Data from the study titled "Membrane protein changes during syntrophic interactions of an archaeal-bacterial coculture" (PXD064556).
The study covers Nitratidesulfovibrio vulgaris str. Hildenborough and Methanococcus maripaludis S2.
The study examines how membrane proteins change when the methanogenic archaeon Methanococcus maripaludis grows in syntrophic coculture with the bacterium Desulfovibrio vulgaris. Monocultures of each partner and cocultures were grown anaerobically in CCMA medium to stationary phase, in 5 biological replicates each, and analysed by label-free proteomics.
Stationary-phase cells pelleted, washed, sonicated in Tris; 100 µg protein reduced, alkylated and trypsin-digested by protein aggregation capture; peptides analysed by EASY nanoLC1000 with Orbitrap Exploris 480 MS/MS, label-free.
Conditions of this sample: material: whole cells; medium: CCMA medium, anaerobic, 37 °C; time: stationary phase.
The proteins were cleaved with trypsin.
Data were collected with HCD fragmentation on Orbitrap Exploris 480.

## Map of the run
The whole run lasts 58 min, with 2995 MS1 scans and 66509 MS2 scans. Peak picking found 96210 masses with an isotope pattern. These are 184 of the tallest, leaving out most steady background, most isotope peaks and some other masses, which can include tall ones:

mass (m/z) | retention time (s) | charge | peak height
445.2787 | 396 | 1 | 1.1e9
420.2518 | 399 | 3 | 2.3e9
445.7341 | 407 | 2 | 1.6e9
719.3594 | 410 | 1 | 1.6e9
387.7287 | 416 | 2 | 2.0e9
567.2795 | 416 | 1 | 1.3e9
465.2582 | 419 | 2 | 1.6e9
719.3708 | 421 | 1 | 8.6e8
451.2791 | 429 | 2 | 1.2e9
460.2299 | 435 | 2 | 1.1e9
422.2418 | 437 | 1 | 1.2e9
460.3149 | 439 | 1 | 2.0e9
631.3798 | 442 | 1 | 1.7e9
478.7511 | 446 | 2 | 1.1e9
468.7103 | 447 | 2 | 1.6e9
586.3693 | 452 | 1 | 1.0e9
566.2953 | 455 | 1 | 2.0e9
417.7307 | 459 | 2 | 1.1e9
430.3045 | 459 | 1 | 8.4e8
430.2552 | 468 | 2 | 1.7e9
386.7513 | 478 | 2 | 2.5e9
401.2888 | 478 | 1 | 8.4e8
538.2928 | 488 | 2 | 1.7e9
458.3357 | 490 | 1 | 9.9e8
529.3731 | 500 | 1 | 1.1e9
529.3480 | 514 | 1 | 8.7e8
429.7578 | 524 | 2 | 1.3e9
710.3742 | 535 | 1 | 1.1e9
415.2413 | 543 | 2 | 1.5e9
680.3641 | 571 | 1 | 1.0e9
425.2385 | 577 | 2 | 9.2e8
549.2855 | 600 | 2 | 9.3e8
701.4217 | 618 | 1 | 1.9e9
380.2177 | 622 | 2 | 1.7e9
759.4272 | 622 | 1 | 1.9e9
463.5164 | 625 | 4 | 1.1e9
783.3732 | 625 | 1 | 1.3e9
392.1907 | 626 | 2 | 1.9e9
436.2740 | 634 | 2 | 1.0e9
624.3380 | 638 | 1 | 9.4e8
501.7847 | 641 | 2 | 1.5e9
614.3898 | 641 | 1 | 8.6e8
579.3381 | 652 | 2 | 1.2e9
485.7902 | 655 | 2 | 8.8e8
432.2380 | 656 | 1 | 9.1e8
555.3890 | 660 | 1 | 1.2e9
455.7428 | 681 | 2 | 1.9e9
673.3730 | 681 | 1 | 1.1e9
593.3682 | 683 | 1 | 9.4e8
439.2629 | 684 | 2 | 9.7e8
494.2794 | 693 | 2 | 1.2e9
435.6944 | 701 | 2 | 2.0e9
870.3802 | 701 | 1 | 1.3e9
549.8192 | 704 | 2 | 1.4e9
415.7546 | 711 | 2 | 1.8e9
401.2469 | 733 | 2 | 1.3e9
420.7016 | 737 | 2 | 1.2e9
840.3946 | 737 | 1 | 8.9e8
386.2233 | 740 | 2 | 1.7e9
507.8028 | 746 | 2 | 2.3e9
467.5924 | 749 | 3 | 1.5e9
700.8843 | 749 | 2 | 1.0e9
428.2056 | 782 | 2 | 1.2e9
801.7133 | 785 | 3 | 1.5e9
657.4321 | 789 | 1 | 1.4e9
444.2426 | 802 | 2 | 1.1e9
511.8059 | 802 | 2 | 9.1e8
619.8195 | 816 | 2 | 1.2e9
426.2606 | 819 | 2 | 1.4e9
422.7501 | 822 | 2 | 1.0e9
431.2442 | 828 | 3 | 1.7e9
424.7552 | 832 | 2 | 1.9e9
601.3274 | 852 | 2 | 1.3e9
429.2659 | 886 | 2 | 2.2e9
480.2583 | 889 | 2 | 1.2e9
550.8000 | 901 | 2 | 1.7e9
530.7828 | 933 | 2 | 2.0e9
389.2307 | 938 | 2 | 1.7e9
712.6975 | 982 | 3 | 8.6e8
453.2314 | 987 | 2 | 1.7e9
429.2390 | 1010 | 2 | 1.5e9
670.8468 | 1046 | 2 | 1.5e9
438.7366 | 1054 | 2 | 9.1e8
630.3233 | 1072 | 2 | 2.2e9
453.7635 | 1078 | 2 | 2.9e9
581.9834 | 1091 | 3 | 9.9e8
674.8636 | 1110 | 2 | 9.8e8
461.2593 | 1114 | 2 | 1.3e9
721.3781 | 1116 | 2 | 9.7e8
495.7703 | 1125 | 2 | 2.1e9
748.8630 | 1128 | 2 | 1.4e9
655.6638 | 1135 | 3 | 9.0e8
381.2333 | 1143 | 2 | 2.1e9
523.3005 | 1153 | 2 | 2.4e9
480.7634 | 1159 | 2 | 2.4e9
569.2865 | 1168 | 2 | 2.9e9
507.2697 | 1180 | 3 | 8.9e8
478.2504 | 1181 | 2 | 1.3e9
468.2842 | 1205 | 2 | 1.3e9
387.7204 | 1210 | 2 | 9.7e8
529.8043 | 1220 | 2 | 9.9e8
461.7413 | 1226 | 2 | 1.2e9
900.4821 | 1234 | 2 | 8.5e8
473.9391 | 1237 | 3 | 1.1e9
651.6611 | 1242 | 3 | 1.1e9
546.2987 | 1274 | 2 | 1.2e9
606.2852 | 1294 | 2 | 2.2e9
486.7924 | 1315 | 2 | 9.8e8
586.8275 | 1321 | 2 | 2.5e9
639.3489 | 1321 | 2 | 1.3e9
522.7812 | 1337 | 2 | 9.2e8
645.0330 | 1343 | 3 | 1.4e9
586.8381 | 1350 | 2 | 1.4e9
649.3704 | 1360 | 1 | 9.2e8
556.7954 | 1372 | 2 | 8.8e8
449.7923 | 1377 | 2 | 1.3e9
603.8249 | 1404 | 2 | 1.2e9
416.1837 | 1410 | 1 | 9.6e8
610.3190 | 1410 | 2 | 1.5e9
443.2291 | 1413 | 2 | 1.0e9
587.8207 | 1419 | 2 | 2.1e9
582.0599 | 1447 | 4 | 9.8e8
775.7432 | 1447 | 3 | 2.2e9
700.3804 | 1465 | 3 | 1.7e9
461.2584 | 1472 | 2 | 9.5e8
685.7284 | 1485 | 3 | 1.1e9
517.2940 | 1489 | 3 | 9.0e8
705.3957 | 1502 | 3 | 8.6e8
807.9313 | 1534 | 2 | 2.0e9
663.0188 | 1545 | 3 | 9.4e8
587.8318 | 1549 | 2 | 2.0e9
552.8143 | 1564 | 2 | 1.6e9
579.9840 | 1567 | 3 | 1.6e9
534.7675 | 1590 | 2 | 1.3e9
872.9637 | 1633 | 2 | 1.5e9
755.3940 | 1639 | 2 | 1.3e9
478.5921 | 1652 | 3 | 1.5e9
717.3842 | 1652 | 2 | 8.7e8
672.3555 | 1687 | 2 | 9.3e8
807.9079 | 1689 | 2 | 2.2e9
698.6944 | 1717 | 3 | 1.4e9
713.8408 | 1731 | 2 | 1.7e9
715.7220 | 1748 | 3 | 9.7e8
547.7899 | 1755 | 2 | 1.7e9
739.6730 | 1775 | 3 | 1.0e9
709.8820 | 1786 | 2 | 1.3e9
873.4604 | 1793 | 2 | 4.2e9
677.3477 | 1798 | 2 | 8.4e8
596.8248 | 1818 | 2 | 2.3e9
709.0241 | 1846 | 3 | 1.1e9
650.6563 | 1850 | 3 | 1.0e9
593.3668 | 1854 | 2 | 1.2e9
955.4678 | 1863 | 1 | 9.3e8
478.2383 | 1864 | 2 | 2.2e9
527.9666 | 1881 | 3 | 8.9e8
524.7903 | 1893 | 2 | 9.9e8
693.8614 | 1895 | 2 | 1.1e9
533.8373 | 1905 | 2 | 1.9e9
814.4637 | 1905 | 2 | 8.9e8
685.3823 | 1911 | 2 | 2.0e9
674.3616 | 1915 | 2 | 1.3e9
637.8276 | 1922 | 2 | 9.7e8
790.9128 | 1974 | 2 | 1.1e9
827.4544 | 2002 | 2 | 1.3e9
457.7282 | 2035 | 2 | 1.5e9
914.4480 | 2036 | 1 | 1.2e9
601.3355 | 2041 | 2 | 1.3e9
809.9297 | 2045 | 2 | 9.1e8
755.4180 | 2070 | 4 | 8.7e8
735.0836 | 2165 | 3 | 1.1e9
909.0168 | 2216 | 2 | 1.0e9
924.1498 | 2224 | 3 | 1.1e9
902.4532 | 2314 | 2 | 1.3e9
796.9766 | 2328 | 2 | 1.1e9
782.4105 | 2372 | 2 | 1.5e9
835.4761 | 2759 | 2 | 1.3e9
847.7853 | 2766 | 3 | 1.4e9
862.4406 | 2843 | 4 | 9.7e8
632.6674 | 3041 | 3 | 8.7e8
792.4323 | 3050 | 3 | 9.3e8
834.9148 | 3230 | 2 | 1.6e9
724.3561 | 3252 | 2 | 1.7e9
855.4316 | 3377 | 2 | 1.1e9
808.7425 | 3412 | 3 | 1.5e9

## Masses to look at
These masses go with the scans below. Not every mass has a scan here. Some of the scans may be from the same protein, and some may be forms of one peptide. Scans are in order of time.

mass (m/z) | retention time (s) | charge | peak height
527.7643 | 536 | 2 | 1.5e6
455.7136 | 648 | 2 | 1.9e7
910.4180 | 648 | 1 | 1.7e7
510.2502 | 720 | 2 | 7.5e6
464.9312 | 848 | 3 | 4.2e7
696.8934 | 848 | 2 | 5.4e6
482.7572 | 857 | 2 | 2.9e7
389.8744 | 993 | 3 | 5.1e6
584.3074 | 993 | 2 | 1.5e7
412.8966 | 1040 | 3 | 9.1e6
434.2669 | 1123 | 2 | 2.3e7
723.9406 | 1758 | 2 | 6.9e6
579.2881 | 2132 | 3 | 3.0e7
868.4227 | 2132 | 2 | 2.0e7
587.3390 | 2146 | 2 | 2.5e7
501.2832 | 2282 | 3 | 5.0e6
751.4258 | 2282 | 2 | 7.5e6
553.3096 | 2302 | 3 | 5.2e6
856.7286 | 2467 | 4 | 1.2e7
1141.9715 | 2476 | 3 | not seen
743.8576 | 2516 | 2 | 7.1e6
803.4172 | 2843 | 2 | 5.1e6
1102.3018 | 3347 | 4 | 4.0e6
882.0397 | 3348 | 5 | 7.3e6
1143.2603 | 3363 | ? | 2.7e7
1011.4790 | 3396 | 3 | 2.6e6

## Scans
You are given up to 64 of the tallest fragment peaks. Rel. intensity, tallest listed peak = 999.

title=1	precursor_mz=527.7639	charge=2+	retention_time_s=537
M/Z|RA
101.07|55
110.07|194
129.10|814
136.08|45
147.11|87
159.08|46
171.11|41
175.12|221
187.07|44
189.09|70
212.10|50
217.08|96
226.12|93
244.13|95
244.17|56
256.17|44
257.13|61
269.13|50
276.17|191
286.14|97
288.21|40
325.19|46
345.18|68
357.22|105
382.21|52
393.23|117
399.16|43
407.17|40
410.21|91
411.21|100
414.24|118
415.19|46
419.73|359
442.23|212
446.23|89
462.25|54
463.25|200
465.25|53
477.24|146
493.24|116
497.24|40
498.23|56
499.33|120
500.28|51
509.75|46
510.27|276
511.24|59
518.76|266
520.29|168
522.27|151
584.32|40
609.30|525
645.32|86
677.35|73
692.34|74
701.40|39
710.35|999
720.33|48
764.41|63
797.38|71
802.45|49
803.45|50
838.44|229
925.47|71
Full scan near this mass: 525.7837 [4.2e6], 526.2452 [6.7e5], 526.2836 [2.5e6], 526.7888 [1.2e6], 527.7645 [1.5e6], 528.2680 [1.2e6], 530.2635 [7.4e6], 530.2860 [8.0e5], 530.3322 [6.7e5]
Candidates, best first:
#1 TDKTSEFAR: 0.99
From: DNA polymerase III subunit alpha (dnaE, Q72CD0, Nitratidesulfovibrio vulgaris)
Ions assigned: 175.12 = y1 | 189.09 = a2 | 217.08 = b2 | 244.13 = int(DK) | 345.18 = b3 | 393.23 = y3 | 411.21 = y7-NH3^2 | 419.73 = y7^2 | 446.23 = b4 | 477.24 = y8^2 | 518.76 = precursor-H2O^2 | 522.27 = y4 | 609.30 = y5 | 692.34 = y6-H2O | 710.35 = y6 | 838.44 = y7

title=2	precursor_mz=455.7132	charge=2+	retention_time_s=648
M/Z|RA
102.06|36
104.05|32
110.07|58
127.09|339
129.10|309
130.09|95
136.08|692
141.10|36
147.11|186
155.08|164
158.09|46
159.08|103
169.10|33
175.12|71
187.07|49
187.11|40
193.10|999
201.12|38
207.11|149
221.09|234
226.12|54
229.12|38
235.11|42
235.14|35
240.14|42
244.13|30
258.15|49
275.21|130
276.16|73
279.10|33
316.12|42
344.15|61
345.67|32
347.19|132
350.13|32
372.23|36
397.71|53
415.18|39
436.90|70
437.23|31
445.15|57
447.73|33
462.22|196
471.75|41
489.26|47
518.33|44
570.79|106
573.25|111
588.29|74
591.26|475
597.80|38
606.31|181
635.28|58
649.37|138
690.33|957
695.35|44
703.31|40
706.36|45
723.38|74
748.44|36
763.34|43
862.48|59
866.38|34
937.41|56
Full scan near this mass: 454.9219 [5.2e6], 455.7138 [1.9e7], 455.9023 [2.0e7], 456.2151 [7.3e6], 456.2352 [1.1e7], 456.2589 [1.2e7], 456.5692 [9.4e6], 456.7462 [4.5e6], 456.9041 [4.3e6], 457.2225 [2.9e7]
Candidates, best first:
#1 GYVEDAEK: 0.99
From: AMP-binding protein (DVU_2250, Q729U8, Nitratidesulfovibrio vulgaris)
Ions assigned: 102.06 = immonium E | 129.10 = y1-H2O | 130.09 = y1-NH3 | 136.08 = immonium Y | 147.11 = y1 | 159.08 = int(DA-CO) | 187.07 = int(DA) | 193.10 = a2 | 201.12 = int(VE-CO) | 221.09 = b2 | 229.12 = int(VE) | 258.15 = y2-H2O | 276.16 = y2 | 316.12 = int(EDA) | 344.15 = int(VED) | 345.67 = y6^2 | 347.19 = y3 | 415.18 = int(VEDA) | 462.22 = y4 | 573.25 = y5-H2O | 591.26 = y5 | 690.33 = y6

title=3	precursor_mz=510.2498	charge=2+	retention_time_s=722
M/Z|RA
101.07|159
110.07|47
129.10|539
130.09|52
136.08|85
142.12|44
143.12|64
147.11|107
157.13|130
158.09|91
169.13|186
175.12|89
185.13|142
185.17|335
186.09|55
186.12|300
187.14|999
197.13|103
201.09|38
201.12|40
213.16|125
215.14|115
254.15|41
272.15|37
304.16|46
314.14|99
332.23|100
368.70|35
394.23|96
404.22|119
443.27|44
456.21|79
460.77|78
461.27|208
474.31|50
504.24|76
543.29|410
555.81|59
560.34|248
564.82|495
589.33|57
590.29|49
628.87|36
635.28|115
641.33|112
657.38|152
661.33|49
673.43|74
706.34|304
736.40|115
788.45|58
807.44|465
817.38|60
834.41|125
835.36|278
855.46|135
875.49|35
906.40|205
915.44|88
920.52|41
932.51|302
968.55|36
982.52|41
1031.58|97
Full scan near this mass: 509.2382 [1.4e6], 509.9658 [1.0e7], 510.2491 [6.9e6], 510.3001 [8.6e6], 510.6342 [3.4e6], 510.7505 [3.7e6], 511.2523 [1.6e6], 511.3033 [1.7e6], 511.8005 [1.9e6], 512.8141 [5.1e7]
Candidates, best first:
#1 IAEAMAEER: 0.85
From: DNA polymerase III subunit alpha (dnaE, Q72CD0, Nitratidesulfovibrio vulgaris)
Ions assigned: 157.13 = a2 | 158.09 = y1-NH3 | 175.12 = y1 | 185.13 = b2 | 304.16 = y2 | 504.24 = y4 | 635.28 = y5 | 835.36 = y7 | 906.40 = y8
Apparently also in the isolation window: TIGKPVGSDIVEGKK (3+), giving 147.11 = y1 | 215.14 = b2 | 332.23 = y3 | 461.27 = y4 | 560.34 = y5 | 673.43 = y6 | 788.45 = y7 | 855.46 = b9 | 932.51 = y9 | 968.55 = b10 | 1031.58 = y10

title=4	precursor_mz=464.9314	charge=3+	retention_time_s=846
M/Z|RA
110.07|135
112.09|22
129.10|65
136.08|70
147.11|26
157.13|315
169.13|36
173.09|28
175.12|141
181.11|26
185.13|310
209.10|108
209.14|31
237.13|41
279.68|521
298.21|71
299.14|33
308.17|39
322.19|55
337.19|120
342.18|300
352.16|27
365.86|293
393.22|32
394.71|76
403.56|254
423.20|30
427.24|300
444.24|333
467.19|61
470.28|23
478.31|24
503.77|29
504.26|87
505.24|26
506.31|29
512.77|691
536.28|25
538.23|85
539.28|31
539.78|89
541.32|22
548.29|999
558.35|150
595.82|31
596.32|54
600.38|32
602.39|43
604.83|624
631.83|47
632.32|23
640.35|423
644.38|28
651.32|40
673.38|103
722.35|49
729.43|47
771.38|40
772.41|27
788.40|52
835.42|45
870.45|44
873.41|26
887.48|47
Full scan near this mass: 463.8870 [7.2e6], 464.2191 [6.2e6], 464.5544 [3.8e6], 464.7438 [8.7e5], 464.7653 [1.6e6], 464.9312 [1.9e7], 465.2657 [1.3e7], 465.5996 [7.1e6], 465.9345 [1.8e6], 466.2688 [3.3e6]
Candidates, best first:
#1 LAIAHVDDAGVRR: 0.99
From: AMP-binding protein (DVU_2250, Q729U8, Nitratidesulfovibrio vulgaris)
Ions assigned: 110.07 = immonium H | 112.09 = immonium R-NH3 | 157.13 = a2 | 175.12 = y1 | 181.11 = int(AH-CO) | 185.13 = b2 | 209.10 = int(AH) | 209.14 = int(HV-CO) | 237.13 = int(HV) | 279.68 = y5^2 | 298.21 = b3 | 308.17 = int(AHV) | 322.19 = int(IAH) | 337.19 = y6^2 | 352.16 = int(HVD) | 365.86 = y10^3 | 393.22 = int(AIAH) | 394.71 = y7^2 | 403.56 = y11^3 | 423.20 = int(AHVD) | 427.24 = y12^3 | 444.24 = y8^2 | 467.19 = int(HVDD) | 470.28 = y4-NH3 | 478.31 = a5 | 503.77 = y9-H2O^2 | 504.26 = y9-NH3^2 | 506.31 = b5 | 512.77 = y9^2 | 539.28 = y10-H2O^2 | 539.78 = y10-NH3^2 | 541.32 = y5-NH3 | 548.29 = y10^2 | 558.35 = y5 | 595.82 = y11-H2O^2 | 596.32 = y11-NH3^2 | 604.83 = y11^2 | 631.83 = y12-NH3^2 | 640.35 = y12^2 | 673.38 = y6 | 771.38 = y7-NH3 | 788.40 = y7 | 870.45 = y8-NH3 | 887.48 = y8

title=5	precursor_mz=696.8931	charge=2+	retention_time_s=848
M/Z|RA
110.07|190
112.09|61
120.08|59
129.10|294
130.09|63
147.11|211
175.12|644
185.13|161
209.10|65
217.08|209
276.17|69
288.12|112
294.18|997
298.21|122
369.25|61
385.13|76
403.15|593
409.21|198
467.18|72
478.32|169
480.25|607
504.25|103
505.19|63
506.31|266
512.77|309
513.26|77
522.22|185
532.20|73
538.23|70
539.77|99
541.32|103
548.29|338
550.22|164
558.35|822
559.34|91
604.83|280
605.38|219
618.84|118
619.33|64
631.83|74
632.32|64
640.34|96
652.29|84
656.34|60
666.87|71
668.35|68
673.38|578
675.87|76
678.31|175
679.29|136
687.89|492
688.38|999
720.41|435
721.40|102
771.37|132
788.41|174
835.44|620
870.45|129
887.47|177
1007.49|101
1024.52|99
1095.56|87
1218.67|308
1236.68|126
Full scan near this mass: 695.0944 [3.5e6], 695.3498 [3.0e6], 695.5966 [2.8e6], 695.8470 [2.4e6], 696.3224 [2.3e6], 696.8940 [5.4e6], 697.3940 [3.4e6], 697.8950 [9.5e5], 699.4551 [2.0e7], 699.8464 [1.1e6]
The same neutral mass as scan 4, in a different charge state and at about the same time. Shared peaks include that scan's y1, y5, y6, y7, y8, y9^2, y10^2 and y11^2.
Candidates, best first:
#1 LAIAHVDDAGVRR: 0.99
From: AMP-binding protein (DVU_2250, Q729U8, Nitratidesulfovibrio vulgaris)
Ions assigned: 110.07 = immonium H | 112.09 = immonium R-NH3 | 175.12 = y1 | 185.13 = b2 | 209.10 = int(AH) | 298.21 = b3 | 409.21 = b8-H2O^2 | 478.32 = a5 | 506.31 = b5 | 512.77 = y9^2 | 539.77 = y10-NH3^2 | 541.32 = y5-NH3 | 548.29 = y10^2 | 558.35 = y5 | 604.83 = y11^2 | 605.38 = b6 | 673.38 = y6 | 687.89 = precursor-H2O^2 | 688.38 = precursor-NH3^2 | 720.41 = b7 | 771.37 = y7-NH3 | 788.41 = y7 | 835.44 = b8 | 870.45 = y8-NH3 | 887.47 = y8 | 1218.67 = b12

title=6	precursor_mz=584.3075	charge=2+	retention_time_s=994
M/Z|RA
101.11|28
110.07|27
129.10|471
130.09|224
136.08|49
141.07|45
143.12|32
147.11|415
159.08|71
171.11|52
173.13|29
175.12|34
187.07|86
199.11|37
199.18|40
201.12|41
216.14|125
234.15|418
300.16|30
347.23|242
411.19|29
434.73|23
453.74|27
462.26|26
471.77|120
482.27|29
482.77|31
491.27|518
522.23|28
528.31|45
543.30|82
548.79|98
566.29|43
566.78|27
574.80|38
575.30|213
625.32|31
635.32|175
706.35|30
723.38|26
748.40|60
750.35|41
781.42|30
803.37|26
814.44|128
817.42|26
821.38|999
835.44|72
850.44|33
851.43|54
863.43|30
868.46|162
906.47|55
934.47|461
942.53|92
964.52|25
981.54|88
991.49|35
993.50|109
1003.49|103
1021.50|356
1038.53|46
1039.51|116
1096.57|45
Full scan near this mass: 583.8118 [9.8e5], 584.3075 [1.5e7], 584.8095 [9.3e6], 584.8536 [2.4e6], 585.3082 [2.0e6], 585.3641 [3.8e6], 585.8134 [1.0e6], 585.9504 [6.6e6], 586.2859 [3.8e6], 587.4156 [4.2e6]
Candidates, best first:
#1 ADLSRYDLSK: 0.99
From: AMP-binding protein (DVU_2250, Q729U8, Nitratidesulfovibrio vulgaris)
Ions assigned: 101.11 = immonium K | 129.10 = y1-H2O | 130.09 = y1-NH3 | 136.08 = immonium Y | 147.11 = y1 | 159.08 = a2 | 173.13 = int(LS-CO) | 187.07 = b2 | 201.12 = int(LS) | 216.14 = y2-H2O | 234.15 = y2 | 300.16 = b3 | 347.23 = y3 | 411.19 = b7^2 | 434.73 = y7^2 | 462.26 = y4 | 482.27 = y8-H2O^2 | 482.77 = y8-NH3^2 | 491.27 = y8^2 | 522.23 = int(SRYD) | 548.79 = y9^2 | 575.30 = precursor-H2O^2 | 625.32 = y5 | 706.35 = b6 | 781.42 = y6 | 803.37 = b7-H2O | 821.38 = b7 | 850.44 = y7-H2O | 851.43 = y7-NH3 | 868.46 = y7 | 906.47 = a8 | 934.47 = b8 | 964.52 = y8-NH3 | 981.54 = y8 | 993.50 = a9 | 1003.49 = b9-H2O | 1021.50 = b9 | 1096.57 = y9

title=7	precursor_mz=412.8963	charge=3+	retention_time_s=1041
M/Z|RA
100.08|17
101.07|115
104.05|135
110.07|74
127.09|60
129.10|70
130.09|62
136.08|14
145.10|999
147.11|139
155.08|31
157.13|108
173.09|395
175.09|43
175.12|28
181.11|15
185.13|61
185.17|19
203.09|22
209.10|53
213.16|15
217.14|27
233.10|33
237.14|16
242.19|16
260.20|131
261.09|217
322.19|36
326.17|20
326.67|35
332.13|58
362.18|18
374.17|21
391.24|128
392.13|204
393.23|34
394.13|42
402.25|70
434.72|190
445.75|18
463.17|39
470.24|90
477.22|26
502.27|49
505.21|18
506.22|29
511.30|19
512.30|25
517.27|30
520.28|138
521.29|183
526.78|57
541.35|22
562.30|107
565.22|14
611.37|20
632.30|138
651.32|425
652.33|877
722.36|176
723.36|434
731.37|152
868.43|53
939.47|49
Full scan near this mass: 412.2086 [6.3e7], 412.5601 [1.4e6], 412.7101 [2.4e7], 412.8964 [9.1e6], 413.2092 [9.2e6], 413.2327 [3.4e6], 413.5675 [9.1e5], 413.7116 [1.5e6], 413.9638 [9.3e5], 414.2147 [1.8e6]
Relative to scan 5, the neutral mass is about 156.10 Da lighter. Recurring here: scan 5's b2 and y1. Moved by the same mass, divided by the ion's charge: scan 5's y5 to 402.25 (y4 here), y6 to 517.27 (y5 here), y7 to 632.30 (y6 here), y8 to 731.37 (y7 here), y9^2 to 434.72 (y8^2 here).
Candidates, best first:
#1 LAIAHVDDAGVR: 0.99
From: AMP-binding protein (DVU_2250, Q729U8, Nitratidesulfovibrio vulgaris)
Ions assigned: 110.07 = immonium H | 157.13 = a2 | 175.12 = y1 | 185.13 = b2 | 402.25 = y4 | 434.72 = y8^2 | 470.24 = y9^2 | 517.27 = y5 | 526.78 = y10^2 | 562.30 = y11^2 | 632.30 = y6 | 731.37 = y7 | 868.43 = y8 | 939.47 = y9

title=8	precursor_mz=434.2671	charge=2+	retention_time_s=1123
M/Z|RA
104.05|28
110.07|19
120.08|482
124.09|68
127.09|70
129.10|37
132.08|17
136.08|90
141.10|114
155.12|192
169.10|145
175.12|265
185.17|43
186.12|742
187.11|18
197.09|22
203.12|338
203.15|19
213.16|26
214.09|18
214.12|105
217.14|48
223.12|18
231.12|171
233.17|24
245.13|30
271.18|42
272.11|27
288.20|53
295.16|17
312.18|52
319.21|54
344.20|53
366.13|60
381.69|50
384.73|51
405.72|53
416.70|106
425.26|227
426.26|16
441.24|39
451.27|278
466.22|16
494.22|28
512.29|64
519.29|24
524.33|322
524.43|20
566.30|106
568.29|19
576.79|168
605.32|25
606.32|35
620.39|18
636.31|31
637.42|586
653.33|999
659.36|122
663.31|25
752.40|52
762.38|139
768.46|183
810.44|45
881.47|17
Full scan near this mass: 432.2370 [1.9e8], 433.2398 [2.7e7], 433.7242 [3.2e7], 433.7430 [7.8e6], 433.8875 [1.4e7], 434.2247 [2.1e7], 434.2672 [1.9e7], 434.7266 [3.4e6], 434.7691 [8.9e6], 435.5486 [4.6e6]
Candidates, best first:
#1 VMLVLHR: 0.99
From: AMP-binding protein (DVU_2250, Q729U8, Nitratidesulfovibrio vulgaris)
Ions assigned: 104.05 = immonium M | 110.07 = immonium H | 175.12 = y1 | 203.12 = a2 | 231.12 = b2 | 295.16 = y2-NH3 | 312.18 = y2 | 319.21 = y5^2 | 344.20 = b3 | 384.73 = y6^2 | 425.26 = y3 | 524.33 = y4 | 620.39 = y5-NH3 | 637.42 = y5 | 768.46 = y6
Apparently also in the isolation window: NVSDYIR (2+), giving 214.12 = b2 | 288.20 = y2 | 451.27 = y3 | 566.30 = y4 | 653.33 = y5 | 752.40 = y6

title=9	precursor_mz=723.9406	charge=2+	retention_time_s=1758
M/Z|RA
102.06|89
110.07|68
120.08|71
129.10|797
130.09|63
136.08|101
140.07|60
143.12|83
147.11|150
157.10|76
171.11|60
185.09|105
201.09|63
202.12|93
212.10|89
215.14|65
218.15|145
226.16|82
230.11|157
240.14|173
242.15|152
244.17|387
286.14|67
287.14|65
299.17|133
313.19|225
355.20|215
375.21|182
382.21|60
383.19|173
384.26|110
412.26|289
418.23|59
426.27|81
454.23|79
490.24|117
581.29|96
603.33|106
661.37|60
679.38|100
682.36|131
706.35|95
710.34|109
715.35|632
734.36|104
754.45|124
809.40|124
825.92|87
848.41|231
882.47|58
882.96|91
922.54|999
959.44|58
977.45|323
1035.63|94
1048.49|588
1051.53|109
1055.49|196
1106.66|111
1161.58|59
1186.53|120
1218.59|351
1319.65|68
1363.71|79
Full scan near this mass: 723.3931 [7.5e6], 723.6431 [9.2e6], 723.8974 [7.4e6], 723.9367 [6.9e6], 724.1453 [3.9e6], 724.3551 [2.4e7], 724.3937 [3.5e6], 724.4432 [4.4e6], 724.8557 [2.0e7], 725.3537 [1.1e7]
Candidates, best first:
#1 LGAVAIPAPAQLTPK: 0.99
From: AMP-binding protein (DVU_2250, Q729U8, Nitratidesulfovibrio vulgaris)
Ions assigned: 129.10 = y1-H2O | 130.09 = y1-NH3 | 143.12 = a2 | 147.11 = y1 | 171.11 = b2 | 226.16 = y2-H2O | 240.14 = int(APA) | 242.15 = b3 | 244.17 = y2 | 299.17 = int(GAVA) | 313.19 = int(AQL) | 384.26 = a5 | 412.26 = b5 | 754.45 = y7 | 922.54 = y9 | 1035.63 = y10 | 1106.66 = y11
Apparently also in the isolation window: QTGLAENMLDMPK (2+), giving 230.11 = b2 | 287.14 = b3 | 375.21 = y3 | 490.24 = y4 | 734.36 = y6 | 848.41 = y7 | 977.45 = y8 | 1048.49 = y9 | 1218.59 = y11

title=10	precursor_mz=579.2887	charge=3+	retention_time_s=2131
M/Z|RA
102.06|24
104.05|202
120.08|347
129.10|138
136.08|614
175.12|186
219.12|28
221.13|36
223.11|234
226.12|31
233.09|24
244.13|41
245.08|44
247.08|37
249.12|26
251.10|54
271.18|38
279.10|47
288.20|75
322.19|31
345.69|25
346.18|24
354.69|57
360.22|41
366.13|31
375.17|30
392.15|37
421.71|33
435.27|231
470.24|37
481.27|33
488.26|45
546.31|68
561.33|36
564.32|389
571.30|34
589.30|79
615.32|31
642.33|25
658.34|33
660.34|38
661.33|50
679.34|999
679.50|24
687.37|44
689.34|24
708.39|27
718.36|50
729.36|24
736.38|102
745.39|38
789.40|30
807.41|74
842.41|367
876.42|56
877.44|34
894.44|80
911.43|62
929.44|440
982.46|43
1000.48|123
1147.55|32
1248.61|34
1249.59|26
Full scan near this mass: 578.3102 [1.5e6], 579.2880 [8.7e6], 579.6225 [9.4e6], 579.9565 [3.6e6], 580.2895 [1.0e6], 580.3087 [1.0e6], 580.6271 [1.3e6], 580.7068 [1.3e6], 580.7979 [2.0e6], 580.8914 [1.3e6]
Candidates, best first:
#1 MDKLTFASYDEFLR: 0.99
From: AMP-binding protein (DVU_2250, Q729U8, Nitratidesulfovibrio vulgaris)
Ions assigned: 102.06 = immonium E | 104.05 = immonium M | 120.08 = immonium F | 136.08 = immonium Y | 175.12 = y1 | 219.12 = int(FA) | 221.13 = int(TF-CO) | 223.11 = int(SY-CO) | 233.09 = int(SY-H2O) | 244.13 = int(DK) | 245.08 = int(DE) | 247.08 = b2 | 249.12 = int(TF) | 251.10 = int(SY) | 271.18 = y2-NH3 | 279.10 = int(YD) | 288.20 = y2 | 366.13 = int(SYD) | 375.17 = b3 | 392.15 = int(DEF) | 421.71 = y6^2 | 435.27 = y3 | 470.24 = b4-H2O | 488.26 = b4 | 546.31 = y4-H2O | 564.32 = y4 | 571.30 = b5-H2O | 589.30 = b5 | 661.33 = y5-H2O | 679.34 = y5 | 718.36 = b6-H2O | 736.38 = b6 | 745.39 = y12^2 | 789.40 = b7-H2O | 807.41 = b7 | 842.41 = y6 | 876.42 = b8-H2O | 894.44 = b8 | 911.43 = y7-H2O | 929.44 = y7 | 982.46 = y8-H2O | 1000.48 = y8 | 1147.55 = y9

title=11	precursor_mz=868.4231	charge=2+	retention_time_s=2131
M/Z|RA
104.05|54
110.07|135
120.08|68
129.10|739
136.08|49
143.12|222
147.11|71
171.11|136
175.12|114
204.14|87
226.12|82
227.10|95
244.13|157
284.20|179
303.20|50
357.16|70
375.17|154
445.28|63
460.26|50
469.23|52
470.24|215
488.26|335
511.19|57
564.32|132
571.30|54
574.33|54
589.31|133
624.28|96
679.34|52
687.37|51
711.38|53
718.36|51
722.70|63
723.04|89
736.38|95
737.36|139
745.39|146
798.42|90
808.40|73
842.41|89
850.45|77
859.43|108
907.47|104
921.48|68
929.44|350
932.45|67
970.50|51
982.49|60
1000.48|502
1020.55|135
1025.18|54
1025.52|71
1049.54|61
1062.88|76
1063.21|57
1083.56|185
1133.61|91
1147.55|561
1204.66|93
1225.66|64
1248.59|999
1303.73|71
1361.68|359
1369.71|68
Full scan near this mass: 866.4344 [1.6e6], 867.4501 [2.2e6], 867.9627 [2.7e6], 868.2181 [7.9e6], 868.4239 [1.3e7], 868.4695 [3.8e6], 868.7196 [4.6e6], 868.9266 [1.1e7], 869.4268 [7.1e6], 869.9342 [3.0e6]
The same neutral mass as scan 10, at another charge and at about the same time. The peaks in common include scan 10's y1, y4, y5, y6, y7, y8, y9 and y12^2.
Candidates, best first:
#1 MDKLTFASYDEFLR: 0.99
From: AMP-binding protein (DVU_2250, Q729U8, Nitratidesulfovibrio vulgaris)
Ions assigned: 104.05 = immonium M | 120.08 = immonium F | 136.08 = immonium Y | 175.12 = y1 | 244.13 = int(DK) | 357.16 = b3-H2O | 375.17 = b3 | 460.26 = a4 | 470.24 = b4-H2O | 488.26 = b4 | 564.32 = y4 | 571.30 = b5-H2O | 589.31 = b5 | 679.34 = y5 | 718.36 = b6-H2O | 736.38 = b6 | 745.39 = y12^2 | 842.41 = y6 | 859.43 = precursor-H2O^2 | 929.44 = y7 | 1000.48 = y8 | 1147.55 = y9 | 1248.59 = y10 | 1361.68 = y11
Apparently also in the isolation window: GLILSNDGHILAVPELEAEKTDLELSHEAAVGK (4+), giving 147.11 = y1 | 171.11 = b2 | 204.14 = y2 | 284.20 = b3 | 303.20 = y3 | 445.28 = y5 | 711.38 = y7 | 798.42 = y8 | 907.47 = b9 | 1020.55 = b10 | 1369.71 = y13

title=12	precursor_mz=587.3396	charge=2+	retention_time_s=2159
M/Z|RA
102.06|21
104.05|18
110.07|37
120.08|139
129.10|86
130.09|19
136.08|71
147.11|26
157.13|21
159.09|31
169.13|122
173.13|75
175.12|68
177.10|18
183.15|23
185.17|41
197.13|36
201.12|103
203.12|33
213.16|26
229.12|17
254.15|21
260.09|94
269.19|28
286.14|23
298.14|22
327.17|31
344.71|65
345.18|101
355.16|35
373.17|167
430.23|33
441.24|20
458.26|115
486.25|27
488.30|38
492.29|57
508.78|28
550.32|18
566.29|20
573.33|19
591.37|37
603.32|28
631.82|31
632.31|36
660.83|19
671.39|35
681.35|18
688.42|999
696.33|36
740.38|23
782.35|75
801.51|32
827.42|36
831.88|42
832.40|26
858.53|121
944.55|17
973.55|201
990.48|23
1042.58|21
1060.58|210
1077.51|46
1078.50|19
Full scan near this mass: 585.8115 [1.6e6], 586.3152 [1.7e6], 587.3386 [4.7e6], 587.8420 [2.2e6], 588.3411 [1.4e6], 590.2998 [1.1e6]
Candidates, best first:
#1 ISDGLPVGLFR: 0.99
From: AMP-binding protein (DVU_2250, Q729U8, Nitratidesulfovibrio vulgaris)
Ions assigned: 120.08 = immonium F | 169.13 = int(PV-CO) | 173.13 = a2 | 175.12 = y1 | 197.13 = int(PV) | 201.12 = b2 | 254.15 = int(PVG) | 260.09 = int(SDG) | 286.14 = int(DGL) | 298.14 = b3-H2O | 344.71 = y6^2 | 345.18 = a4 | 355.16 = b4-H2O | 373.17 = b4 | 458.26 = a5 | 486.25 = b5 | 492.29 = y4 | 591.37 = y5 | 671.39 = y6-NH3 | 688.42 = y6 | 801.51 = y7 | 858.53 = y8 | 973.55 = y9 | 1042.58 = y10-H2O | 1060.58 = y10

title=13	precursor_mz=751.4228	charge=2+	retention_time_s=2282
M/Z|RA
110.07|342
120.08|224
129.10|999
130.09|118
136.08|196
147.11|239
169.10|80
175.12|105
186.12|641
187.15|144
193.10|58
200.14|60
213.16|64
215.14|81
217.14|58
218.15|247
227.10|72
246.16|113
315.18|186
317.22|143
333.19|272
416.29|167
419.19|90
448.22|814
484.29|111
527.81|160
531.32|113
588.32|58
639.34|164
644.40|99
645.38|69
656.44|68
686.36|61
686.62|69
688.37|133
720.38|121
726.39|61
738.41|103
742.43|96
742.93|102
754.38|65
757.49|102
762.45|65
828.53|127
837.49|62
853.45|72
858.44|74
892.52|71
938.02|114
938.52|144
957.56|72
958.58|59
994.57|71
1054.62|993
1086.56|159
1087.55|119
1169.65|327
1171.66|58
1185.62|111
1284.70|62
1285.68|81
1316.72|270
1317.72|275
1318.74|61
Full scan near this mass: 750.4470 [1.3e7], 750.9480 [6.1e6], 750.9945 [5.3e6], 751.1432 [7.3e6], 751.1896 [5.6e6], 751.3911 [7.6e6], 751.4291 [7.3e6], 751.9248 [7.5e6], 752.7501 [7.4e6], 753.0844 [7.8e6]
Candidates, best first:
#1 GKFDPEALLDVVAK: 0.99
From: AMP-binding protein (DVU_2250, Q729U8, Nitratidesulfovibrio vulgaris)
Ions assigned: 120.08 = immonium F | 129.10 = y1-H2O | 130.09 = y1-NH3 | 147.11 = y1 | 169.10 = b2-NH3 | 186.12 = b2 | 200.14 = y2-H2O | 218.15 = y2 | 227.10 = int(PE) | 315.18 = b3-H2O | 317.22 = y3 | 333.19 = b3 | 416.29 = y4 | 448.22 = b4 | 527.81 = y10^2 | 531.32 = y5 | 639.34 = int(PEALLD) | 644.40 = y6 | 757.49 = y7 | 828.53 = y8 | 858.44 = b8 | 957.56 = y9 | 1054.62 = y10 | 1086.56 = b10 | 1169.65 = y11 | 1185.62 = b11 | 1284.70 = b12 | 1316.72 = y12 | 1317.72 = y12 13C

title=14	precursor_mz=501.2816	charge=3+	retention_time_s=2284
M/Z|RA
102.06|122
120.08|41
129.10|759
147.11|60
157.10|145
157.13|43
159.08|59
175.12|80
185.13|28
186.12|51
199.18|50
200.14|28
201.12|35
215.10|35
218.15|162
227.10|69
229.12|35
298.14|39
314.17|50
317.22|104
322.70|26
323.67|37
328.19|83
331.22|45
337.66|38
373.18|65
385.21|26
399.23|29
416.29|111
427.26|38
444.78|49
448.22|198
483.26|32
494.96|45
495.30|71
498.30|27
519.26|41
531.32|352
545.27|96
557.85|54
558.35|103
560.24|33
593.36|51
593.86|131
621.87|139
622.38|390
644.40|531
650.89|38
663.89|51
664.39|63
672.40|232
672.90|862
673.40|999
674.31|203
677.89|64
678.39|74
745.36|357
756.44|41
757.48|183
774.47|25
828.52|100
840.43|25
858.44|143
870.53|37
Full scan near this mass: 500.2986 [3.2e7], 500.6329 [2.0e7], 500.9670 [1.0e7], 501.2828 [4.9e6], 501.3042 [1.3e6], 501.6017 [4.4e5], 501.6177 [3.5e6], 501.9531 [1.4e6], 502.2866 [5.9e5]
Same neutral mass as scan 13, in a different charge state and at about the same time. Shared peaks include scan 13's y1, y2, y3, y4, y5, y6, y7 and y8.
Candidates, best first:
#1 GKFDPEALLDVVAK: 0.99
From: AMP-binding protein (DVU_2250, Q729U8, Nitratidesulfovibrio vulgaris)
Ions assigned: 102.06 = immonium E | 120.08 = immonium F | 129.10 = y1-H2O | 147.11 = y1 | 186.12 = b2 | 200.14 = y2-H2O | 201.12 = y2-NH3 | 218.15 = y2 | 298.14 = int(PEA) | 314.17 = int(EAL) | 317.22 = y3 | 322.70 = y6^2 | 328.19 = int(LDV) | 337.66 = b6^2 | 373.18 = b7^2 | 385.21 = int(DVVA) | 416.29 = y4 | 427.26 = int(EALL) | 448.22 = b4 | 531.32 = y5 | 545.27 = b5 | 644.40 = y6 | 745.36 = b7 | 757.48 = y7 | 828.52 = y8 | 840.43 = b8-H2O | 858.44 = b8

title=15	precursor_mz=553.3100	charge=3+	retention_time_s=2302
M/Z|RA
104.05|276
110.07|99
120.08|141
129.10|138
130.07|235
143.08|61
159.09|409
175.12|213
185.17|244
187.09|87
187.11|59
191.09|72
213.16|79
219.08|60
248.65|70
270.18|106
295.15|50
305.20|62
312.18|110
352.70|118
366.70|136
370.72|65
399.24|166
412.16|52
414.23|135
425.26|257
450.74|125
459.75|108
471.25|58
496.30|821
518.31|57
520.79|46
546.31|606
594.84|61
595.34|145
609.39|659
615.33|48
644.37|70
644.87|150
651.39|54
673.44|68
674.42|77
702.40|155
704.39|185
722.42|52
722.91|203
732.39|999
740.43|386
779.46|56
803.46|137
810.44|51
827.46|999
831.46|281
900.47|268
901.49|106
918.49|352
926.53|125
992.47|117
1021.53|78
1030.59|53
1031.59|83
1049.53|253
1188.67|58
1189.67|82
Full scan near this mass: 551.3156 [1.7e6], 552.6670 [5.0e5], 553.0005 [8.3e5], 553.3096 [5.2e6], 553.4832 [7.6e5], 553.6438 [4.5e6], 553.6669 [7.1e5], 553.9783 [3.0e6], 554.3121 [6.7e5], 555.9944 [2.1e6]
Candidates, best first:
#1 RIEFWVSMLALHR: 0.99
From: AMP-binding protein (DVU_2250, Q729U8, Nitratidesulfovibrio vulgaris)
Ions assigned: 104.05 = immonium M | 110.07 = immonium H | 120.08 = immonium F | 159.09 = immonium W | 175.12 = y1 | 187.11 = int(VS) | 191.09 = int(SM-CO) | 219.08 = int(SM) | 248.65 = y4^2 | 295.15 = y2-NH3 | 305.20 = y5^2 | 312.18 = y2 | 366.70 = b5^2 | 370.72 = y6^2 | 399.24 = b3 | 414.23 = y7^2 | 425.26 = y3 | 450.74 = b7-H2O^2 | 459.75 = b7^2 | 496.30 = y4 | 518.31 = a4 | 546.31 = b4 | 609.39 = y5 | 704.39 = a5 | 732.39 = b5 | 740.43 = y6 | 803.46 = a6 | 810.44 = y7-NH3 | 827.46 = y7 | 831.46 = b6 | 900.47 = b7-H2O | 918.49 = b7 | 926.53 = y8 | 1021.53 = a8 | 1049.53 = b8

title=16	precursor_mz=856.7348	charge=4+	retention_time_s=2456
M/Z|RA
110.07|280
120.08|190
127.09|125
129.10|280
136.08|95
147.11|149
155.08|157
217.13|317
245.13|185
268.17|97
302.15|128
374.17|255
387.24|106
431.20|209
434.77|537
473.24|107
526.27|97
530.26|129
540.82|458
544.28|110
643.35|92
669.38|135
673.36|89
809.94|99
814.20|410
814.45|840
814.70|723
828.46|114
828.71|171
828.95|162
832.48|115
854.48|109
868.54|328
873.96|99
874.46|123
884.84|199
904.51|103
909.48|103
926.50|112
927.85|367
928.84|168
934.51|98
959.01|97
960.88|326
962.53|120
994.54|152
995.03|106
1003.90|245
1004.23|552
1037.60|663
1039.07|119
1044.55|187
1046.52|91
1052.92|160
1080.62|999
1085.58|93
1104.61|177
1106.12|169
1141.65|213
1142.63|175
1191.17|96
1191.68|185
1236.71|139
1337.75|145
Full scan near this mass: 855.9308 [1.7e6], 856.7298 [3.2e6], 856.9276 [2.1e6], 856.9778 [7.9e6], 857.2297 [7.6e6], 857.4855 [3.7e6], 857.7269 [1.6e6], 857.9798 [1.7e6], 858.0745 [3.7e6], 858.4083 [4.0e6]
Candidates, best first:
#1 IGPFEVESALVAHPAVVEAAVTGVPDPLRGQAVK: 0.90
From: AMP-binding protein (DVU_2250, Q729U8, Nitratidesulfovibrio vulgaris)
Ions assigned: 110.07 = immonium H | 120.08 = immonium F | 127.09 = int(GP-CO) | 129.10 = y1-H2O | 147.11 = y1 | 155.08 = int(GP) | 217.13 = int(PF-CO) | 245.13 = int(PF) | 268.17 = b3 | 302.15 = int(GPF) | 374.17 = int(PFE) | 431.20 = int(GPFE) | 434.77 = y8^2 | 473.24 = int(PFEV) | 526.27 = b5-H2O | 540.82 = y10^2 | 544.28 = b5 | 643.35 = b6 | 669.38 = y13^2 | 814.20 = y32^4 | 814.45 = y32^4 13C | 814.70 = y32^4 13C2 | 828.46 = y33^4 | 828.71 = y33^4 13C | 828.95 = y33^4 13C2 | 854.48 = y17^2 | 868.54 = y8 | 884.84 = y27^3 | 927.85 = y28^3 | 959.01 = b19^2 | 960.88 = y29^3 | 994.54 = b20^2 | 1003.90 = y30^3 | 1004.23 = y30^3 13C | 1037.60 = y21^2 | 1052.92 = y31^3 | 1080.62 = y10 | 1085.58 = b22-H2O^2 | 1106.12 = y22^2 | 1141.65 = y23^2 | 1142.63 = b11 | 1191.17 = y24^2 | 1191.68 = y24^2 13C | 1236.71 = y12 | 1337.75 = y13

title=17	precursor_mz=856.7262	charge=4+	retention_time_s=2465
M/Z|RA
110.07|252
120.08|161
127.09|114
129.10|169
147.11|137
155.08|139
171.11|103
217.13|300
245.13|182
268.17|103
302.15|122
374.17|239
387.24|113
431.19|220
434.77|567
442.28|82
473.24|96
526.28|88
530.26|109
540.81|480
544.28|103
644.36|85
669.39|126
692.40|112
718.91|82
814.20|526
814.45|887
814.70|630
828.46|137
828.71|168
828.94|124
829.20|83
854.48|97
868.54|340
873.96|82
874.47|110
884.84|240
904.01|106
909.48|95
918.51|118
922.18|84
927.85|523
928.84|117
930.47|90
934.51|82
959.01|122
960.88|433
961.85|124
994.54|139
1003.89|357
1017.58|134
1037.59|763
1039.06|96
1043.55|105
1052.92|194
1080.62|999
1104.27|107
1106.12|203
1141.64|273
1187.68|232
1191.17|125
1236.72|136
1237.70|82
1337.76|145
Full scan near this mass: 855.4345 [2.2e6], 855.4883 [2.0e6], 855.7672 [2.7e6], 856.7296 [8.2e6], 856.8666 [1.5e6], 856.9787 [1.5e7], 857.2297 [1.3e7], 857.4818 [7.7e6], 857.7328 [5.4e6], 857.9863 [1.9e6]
The same precursor as scan 16 and at about the same time. The peaks in common include scan 16's y24^2, y27^3, y28^3, y29^3, y30^3, y31^3, y32^4 and y33^4.
Candidates, best first:
#1 IGPFEVESALVAHPAVVEAAVTGVPDPLRGQAVK: 0.99
From: AMP-binding protein (DVU_2250, Q729U8, Nitratidesulfovibrio vulgaris)
Ions assigned: 110.07 = immonium H | 120.08 = immonium F | 127.09 = int(GP-CO) | 129.10 = y1-H2O | 147.11 = y1 | 155.08 = int(GP) | 171.11 = b2 | 217.13 = int(PF-CO) | 245.13 = int(PF) | 268.17 = b3 | 302.15 = int(GPF) | 374.17 = int(PFE) | 431.19 = int(GPFE) | 434.77 = y8^2 | 473.24 = int(PFEV) | 540.81 = y10^2 | 544.28 = b5 | 669.39 = y13^2 | 718.91 = y14^2 | 814.20 = y32^4 | 814.45 = y32^4 13C | 814.70 = y32^4 13C2 | 828.46 = y33^4 | 828.71 = y33^4 13C | 854.48 = y17^2 | 868.54 = y8 | 884.84 = y27^3 | 904.01 = y18^2 | 927.85 = y28^3 | 930.47 = b9 | 959.01 = b19^2 | 960.88 = y29^3 | 994.54 = b20^2 | 1003.89 = y30^3 | 1037.59 = y21^2 | 1043.55 = b10 | 1052.92 = y31^3 | 1080.62 = y10 | 1104.27 = y33^3 | 1106.12 = y22^2 | 1141.64 = y23^2 | 1191.17 = y24^2 | 1236.72 = y12 | 1337.76 = y13

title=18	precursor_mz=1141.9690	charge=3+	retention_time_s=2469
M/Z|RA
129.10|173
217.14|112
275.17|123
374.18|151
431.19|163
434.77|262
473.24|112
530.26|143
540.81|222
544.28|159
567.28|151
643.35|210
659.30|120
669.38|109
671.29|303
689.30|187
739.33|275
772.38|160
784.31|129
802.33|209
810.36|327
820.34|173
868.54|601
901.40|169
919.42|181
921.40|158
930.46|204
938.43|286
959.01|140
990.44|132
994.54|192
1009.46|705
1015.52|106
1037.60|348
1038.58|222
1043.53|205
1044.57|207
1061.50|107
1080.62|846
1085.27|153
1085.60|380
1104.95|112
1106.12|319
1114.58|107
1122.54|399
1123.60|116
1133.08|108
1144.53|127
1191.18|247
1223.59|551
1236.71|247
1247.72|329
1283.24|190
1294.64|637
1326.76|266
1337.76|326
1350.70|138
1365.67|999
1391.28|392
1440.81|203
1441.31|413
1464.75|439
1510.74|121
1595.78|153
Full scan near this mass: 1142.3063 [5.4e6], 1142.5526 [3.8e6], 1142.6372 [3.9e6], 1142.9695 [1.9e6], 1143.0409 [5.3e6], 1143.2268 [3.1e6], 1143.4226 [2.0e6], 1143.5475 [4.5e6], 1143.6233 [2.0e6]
Same neutral mass as scan 17, in a different charge state and at about the same time. Recurring here: that scan's y10, y10^2, y12, y13, y13^2, y21^2, y22^2 and y24^2.
Candidates, best first:
#1 IGPFEVESALVAHPAVVEAAVTGVPDPLRGQAVK: 0.90
From: AMP-binding protein (DVU_2250, Q729U8, Nitratidesulfovibrio vulgaris)
Ions assigned: 129.10 = y1-H2O | 374.18 = int(PFE) | 431.19 = int(GPFE) | 434.77 = y8^2 | 540.81 = y10^2 | 544.28 = b5 | 643.35 = b6 | 669.38 = y13^2 | 772.38 = b7 | 868.54 = y8 | 930.46 = b9 | 959.01 = b19^2 | 994.54 = b20^2 | 1037.60 = y21^2 | 1043.53 = b10 | 1080.62 = y10 | 1085.27 = y32^3 | 1085.60 = b22-H2O^2 | 1106.12 = y22^2 | 1191.18 = y24^2 | 1236.71 = y12 | 1247.72 = y25^2 | 1283.24 = y26^2 | 1326.76 = y27^2 | 1337.76 = y13 | 1350.70 = b13 | 1391.28 = y28^2 | 1440.81 = y29^2 | 1441.31 = y29^2 13C
Apparently also in the isolation window: ETLEDTMVAATLAQAGDYEGAK (2+), giving 275.17 = y3 | 567.28 = y5 | 689.30 = b6 | 739.33 = y7 | 810.36 = y8 | 820.34 = b7 | 919.42 = b8 | 938.43 = y9 | 990.44 = b9 | 1009.46 = y10 | 1122.54 = y11 | 1223.59 = y12 | 1294.64 = y13 | 1365.67 = y14 | 1464.75 = y15 | 1595.78 = y16

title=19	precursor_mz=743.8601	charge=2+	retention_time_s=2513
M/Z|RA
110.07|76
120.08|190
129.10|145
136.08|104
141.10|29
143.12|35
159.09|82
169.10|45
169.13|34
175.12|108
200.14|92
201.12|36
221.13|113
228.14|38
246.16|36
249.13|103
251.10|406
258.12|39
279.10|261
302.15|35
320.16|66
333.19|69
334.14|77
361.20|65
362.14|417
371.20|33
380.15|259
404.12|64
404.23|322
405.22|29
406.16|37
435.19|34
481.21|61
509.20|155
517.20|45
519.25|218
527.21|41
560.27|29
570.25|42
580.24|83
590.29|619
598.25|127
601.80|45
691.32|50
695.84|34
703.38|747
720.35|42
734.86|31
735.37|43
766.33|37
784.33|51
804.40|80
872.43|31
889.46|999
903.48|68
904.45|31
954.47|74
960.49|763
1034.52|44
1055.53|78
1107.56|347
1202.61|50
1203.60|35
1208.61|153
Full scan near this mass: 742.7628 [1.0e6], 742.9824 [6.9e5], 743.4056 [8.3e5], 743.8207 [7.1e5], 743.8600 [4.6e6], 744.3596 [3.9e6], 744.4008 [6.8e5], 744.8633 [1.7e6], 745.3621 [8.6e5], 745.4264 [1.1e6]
Candidates, best first:
#1 DYTFAWLADASAR: 0.99
From: AMP-binding protein (DVU_2250, Q729U8, Nitratidesulfovibrio vulgaris)
Ions assigned: 120.08 = immonium F | 136.08 = immonium Y | 159.09 = immonium W | 175.12 = y1 | 221.13 = int(TF-CO) | 246.16 = y2 | 249.13 = int(TF) | 251.10 = a2 | 258.12 = int(AW) | 279.10 = b2 | 302.15 = int(TFA-H2O) | 320.16 = int(TFA) | 333.19 = y3 | 362.14 = b3-H2O | 380.15 = b3 | 404.23 = y4 | 509.20 = b4-H2O | 519.25 = y5 | 527.21 = b4 | 590.29 = y6 | 598.25 = b5 | 703.38 = y7 | 766.33 = b6-H2O | 784.33 = b6 | 872.43 = y8-NH3 | 889.46 = y8 | 960.49 = y9 | 1107.56 = y10 | 1208.61 = y11
Apparently also in the isolation window: LGLPAMVLMENAAR (2+), giving 691.32 = y6 | 804.40 = y7 | 903.48 = y8 | 1202.61 = y11

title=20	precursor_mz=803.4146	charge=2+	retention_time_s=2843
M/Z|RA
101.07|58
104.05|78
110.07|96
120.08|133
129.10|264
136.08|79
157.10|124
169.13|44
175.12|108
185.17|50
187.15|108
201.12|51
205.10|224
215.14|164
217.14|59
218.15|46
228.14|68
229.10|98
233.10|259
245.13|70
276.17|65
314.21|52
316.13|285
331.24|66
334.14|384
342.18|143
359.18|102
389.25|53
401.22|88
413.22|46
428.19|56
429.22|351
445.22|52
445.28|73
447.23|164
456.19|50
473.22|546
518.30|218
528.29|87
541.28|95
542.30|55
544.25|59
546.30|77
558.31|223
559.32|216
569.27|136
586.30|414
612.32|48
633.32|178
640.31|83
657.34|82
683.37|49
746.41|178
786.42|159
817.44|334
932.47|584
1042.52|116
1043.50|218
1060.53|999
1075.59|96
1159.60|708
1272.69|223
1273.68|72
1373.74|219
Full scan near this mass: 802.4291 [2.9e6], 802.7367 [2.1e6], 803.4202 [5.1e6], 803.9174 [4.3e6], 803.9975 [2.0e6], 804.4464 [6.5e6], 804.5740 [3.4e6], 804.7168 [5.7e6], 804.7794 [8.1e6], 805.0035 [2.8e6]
Candidates, best first:
#1 TMTLVQDALDEITR: 0.99
From: DNA polymerase III subunit alpha (dnaE, Q72CD0, Nitratidesulfovibrio vulgaris)
Ions assigned: 101.07 = immonium Q | 104.05 = immonium M | 175.12 = y1 | 187.15 = int(TL-CO) | 205.10 = a2 | 215.14 = int(TL) | 228.14 = int(VQ) | 233.10 = b2 | 276.17 = y2 | 314.21 = int(TLV) | 316.13 = b3-H2O | 334.14 = b3 | 389.25 = y3 | 429.22 = b4-H2O | 447.23 = b4 | 518.30 = y4 | 528.29 = b5-H2O | 546.30 = b5 | 633.32 = y5 | 746.41 = y6 | 817.44 = y7 | 932.47 = y8 | 1042.52 = y9-H2O | 1043.50 = y9-NH3 | 1060.53 = y9 | 1159.60 = y10 | 1272.69 = y11 | 1373.74 = y12

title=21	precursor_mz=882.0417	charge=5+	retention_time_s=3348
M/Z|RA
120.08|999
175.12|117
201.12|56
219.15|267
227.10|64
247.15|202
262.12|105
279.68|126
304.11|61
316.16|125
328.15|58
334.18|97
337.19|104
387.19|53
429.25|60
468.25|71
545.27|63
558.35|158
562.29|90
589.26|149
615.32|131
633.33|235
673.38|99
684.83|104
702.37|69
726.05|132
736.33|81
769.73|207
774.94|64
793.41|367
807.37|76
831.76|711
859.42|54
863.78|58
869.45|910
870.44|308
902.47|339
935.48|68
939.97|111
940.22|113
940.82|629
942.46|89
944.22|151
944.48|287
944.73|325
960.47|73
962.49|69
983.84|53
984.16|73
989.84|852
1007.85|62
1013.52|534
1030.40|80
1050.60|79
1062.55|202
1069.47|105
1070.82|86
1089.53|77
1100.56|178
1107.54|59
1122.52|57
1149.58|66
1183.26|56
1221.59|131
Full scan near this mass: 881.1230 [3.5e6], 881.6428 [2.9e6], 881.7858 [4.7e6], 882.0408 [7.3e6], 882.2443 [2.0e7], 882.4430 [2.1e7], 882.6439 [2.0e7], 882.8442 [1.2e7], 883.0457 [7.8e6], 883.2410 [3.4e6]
Compared with scan 4, the neutral mass is about 3013.40 Da heavier. Shared peaks include that scan's y1, y5, y5^2, y6 and y6^2.
Candidates, best first:
#1 VFSLDAPETFNFAFDVLDAMANETPDRLAIAHVDDAGVRR: 0.99
From: AMP-binding protein (DVU_2250, Q729U8, Nitratidesulfovibrio vulgaris)
Ions assigned: 120.08 = immonium F | 175.12 = y1 | 201.12 = int(SL) | 219.15 = a2 | 227.10 = int(PE) | 247.15 = b2 | 262.12 = int(FN) | 279.68 = y5^2 | 334.18 = b3 | 337.19 = y6^2 | 387.19 = int(SLDA) | 429.25 = b4-H2O | 558.35 = y5 | 562.29 = b5 | 589.26 = int(PETFN) | 615.32 = b6-H2O | 633.33 = b6 | 673.38 = y6 | 702.37 = y19^3 | 726.05 = y20^3 | 736.33 = int(PETFNF) | 769.73 = y21^3 | 774.94 = y14^2 | 793.41 = y22^3 | 831.76 = y23^3 | 859.42 = b8 | 869.45 = y24^3 | 870.44 = y8-NH3 | 902.47 = y25^3 | 940.82 = y26^3 | 942.46 = b9-H2O | 960.47 = b9 | 989.84 = y27^3 | 1013.52 = y28^3 | 1062.55 = y29^3 | 1089.53 = b10-H2O | 1100.56 = y30^3 | 1107.54 = b10 | 1149.58 = y31^3 | 1183.26 = y32^3 | 1221.59 = b11

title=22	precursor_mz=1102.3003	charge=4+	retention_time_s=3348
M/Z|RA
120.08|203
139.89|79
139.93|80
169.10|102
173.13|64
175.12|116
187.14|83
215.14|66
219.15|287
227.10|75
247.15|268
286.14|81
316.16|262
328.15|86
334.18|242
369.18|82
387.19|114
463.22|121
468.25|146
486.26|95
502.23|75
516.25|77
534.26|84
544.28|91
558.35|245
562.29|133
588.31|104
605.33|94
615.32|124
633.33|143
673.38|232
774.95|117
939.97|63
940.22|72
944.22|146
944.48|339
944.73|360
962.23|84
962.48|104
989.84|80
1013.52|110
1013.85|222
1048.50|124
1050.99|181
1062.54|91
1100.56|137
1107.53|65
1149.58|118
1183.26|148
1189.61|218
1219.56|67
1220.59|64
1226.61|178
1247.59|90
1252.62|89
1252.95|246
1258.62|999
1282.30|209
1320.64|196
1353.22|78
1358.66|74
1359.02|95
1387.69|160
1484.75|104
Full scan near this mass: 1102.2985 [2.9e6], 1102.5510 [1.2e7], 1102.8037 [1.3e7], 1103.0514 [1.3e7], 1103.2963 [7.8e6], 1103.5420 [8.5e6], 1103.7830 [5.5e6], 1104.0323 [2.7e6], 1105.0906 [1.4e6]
Same neutral mass as scan 21, in a different charge state and at about the same time. Shared peaks include that scan's y6, y14^2, y27^3, y28^3, y29^3, y30^3, y31^3 and y32^3.
Candidates, best first:
#1 VFSLDAPETFNFAFDVLDAMANETPDRLAIAHVDDAGVRR: 0.90
From: AMP-binding protein (DVU_2250, Q729U8, Nitratidesulfovibrio vulgaris)
Ions assigned: 120.08 = immonium F | 169.10 = int(AP) | 175.12 = y1 | 219.15 = a2 | 227.10 = int(PE) | 247.15 = b2 | 316.16 = b3-H2O | 328.15 = int(PET) | 334.18 = b3 | 387.19 = int(SLDA) | 463.22 = int(FSLD) | 544.28 = b5-H2O | 558.35 = y5 | 562.29 = b5 | 605.33 = a6 | 615.32 = b6-H2O | 633.33 = b6 | 673.38 = y6 | 774.95 = y14^2 | 989.84 = y27^3 | 1013.52 = y28^3 | 1013.85 = y28^3 13C | 1062.54 = y29^3 | 1100.56 = y30^3 | 1107.53 = b10 | 1149.58 = y31^3 | 1183.26 = y32^3 | 1189.61 = y22^2 | 1258.62 = y34^3 | 1282.30 = y35^3 | 1320.64 = y36^3 | 1353.22 = y25^2

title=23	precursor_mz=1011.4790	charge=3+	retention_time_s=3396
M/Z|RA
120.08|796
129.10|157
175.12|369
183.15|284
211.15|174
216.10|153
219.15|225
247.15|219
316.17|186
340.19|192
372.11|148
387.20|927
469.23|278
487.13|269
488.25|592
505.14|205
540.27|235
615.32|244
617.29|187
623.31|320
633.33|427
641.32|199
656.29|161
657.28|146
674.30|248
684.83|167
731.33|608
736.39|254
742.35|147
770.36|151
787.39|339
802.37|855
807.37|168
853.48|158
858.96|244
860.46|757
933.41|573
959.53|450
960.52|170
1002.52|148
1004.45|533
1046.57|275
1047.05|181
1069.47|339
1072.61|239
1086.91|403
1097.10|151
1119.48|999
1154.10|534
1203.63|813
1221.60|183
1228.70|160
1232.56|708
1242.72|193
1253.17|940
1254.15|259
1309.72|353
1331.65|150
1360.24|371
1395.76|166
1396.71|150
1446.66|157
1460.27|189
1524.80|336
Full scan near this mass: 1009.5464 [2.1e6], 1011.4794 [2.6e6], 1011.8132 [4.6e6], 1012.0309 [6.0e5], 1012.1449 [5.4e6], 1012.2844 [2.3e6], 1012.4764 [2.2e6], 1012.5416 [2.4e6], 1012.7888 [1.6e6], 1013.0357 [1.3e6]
Relative to scan 22, this peptide measures about 1373.76 Da lighter. The peaks in common include that scan's b2, b6 and y1.
Candidates, best first:
#1 VFSLDAPETFNFAFDVLDAMANETPDR: 0.99
From: AMP-binding protein (DVU_2250, Q729U8, Nitratidesulfovibrio vulgaris)
Ions assigned: 120.08 = immonium F | 175.12 = y1 | 219.15 = a2 | 247.15 = b2 | 316.17 = b3-H2O | 387.20 = y3 | 488.25 = y4 | 615.32 = b6-H2O | 617.29 = y5 | 633.33 = b6 | 731.33 = y6 | 802.37 = y7 | 933.41 = y8 | 1004.45 = y9 | 1119.48 = y10 | 1232.56 = y11 | 1446.66 = y13

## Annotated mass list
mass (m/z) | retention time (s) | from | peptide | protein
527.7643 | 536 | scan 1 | TDKTSEFAR | dnaE
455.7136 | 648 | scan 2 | GYVEDAEK | AMP-binding protein (Q729U8)
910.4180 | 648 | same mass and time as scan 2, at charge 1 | GYVEDAEK | AMP-binding protein (Q729U8)
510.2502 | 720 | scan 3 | IAEAMAEER | dnaE
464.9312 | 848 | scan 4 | LAIAHVDDAGVRR | AMP-binding protein (Q729U8)
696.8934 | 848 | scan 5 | LAIAHVDDAGVRR | AMP-binding protein (Q729U8)
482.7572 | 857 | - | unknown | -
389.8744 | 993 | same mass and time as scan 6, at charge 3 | ADLSRYDLSK | AMP-binding protein (Q729U8)
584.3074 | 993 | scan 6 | ADLSRYDLSK | AMP-binding protein (Q729U8)
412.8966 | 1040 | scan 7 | LAIAHVDDAGVR | AMP-binding protein (Q729U8)
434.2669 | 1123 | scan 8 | VMLVLHR | AMP-binding protein (Q729U8)
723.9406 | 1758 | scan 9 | LGAVAIPAPAQLTPK | AMP-binding protein (Q729U8)
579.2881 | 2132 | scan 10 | MDKLTFASYDEFLR | AMP-binding protein (Q729U8)
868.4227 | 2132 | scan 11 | MDKLTFASYDEFLR | AMP-binding protein (Q729U8)
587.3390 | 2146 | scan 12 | ISDGLPVGLFR | AMP-binding protein (Q729U8)
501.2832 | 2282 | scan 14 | GKFDPEALLDVVAK | AMP-binding protein (Q729U8)
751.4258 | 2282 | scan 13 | GKFDPEALLDVVAK | AMP-binding protein (Q729U8)
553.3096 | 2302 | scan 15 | RIEFWVSMLALHR | AMP-binding protein (Q729U8)
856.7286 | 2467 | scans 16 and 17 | IGPFEVESALVAHPAVVEAAVTGVPDPLRGQAVK | AMP-binding protein (Q729U8)
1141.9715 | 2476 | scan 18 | IGPFEVESALVAHPAVVEAAVTGVPDPLRGQAVK | AMP-binding protein (Q729U8)
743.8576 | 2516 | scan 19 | DYTFAWLADASAR | AMP-binding protein (Q729U8)
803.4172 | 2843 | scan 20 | TMTLVQDALDEITR | dnaE
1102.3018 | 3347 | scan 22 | VFSLDAPETFNFAFDVLDAMANETPDRLAIAHVDDAGVRR | AMP-binding protein (Q729U8)
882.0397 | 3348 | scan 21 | VFSLDAPETFNFAFDVLDAMANETPDRLAIAHVDDAGVRR | AMP-binding protein (Q729U8)
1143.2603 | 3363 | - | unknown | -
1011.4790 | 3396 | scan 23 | VFSLDAPETFNFAFDVLDAMANETPDR | AMP-binding protein (Q729U8)

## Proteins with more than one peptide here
- Scans 1, 3 and 20: 3 peptides of DNA polymerase III subunit alpha (dnaE, Q72CD0, Nitratidesulfovibrio vulgaris). These scans cover residues 76-84, 562-575 and 708-716 of its 1164 residues.
- Scans 2, 4, 5, 6, 7, 8, 9, 10, 11, 12, 13, 14, 15, 16, 17, 18, 19, 21, 22 and 23: 14 peptides of AMP-binding protein (DVU_2250, Q729U8, Nitratidesulfovibrio vulgaris). These scans cover residues 1-67, 83-117, 270-283, 302-311, 395-413 and 454-487 of its 551 residues.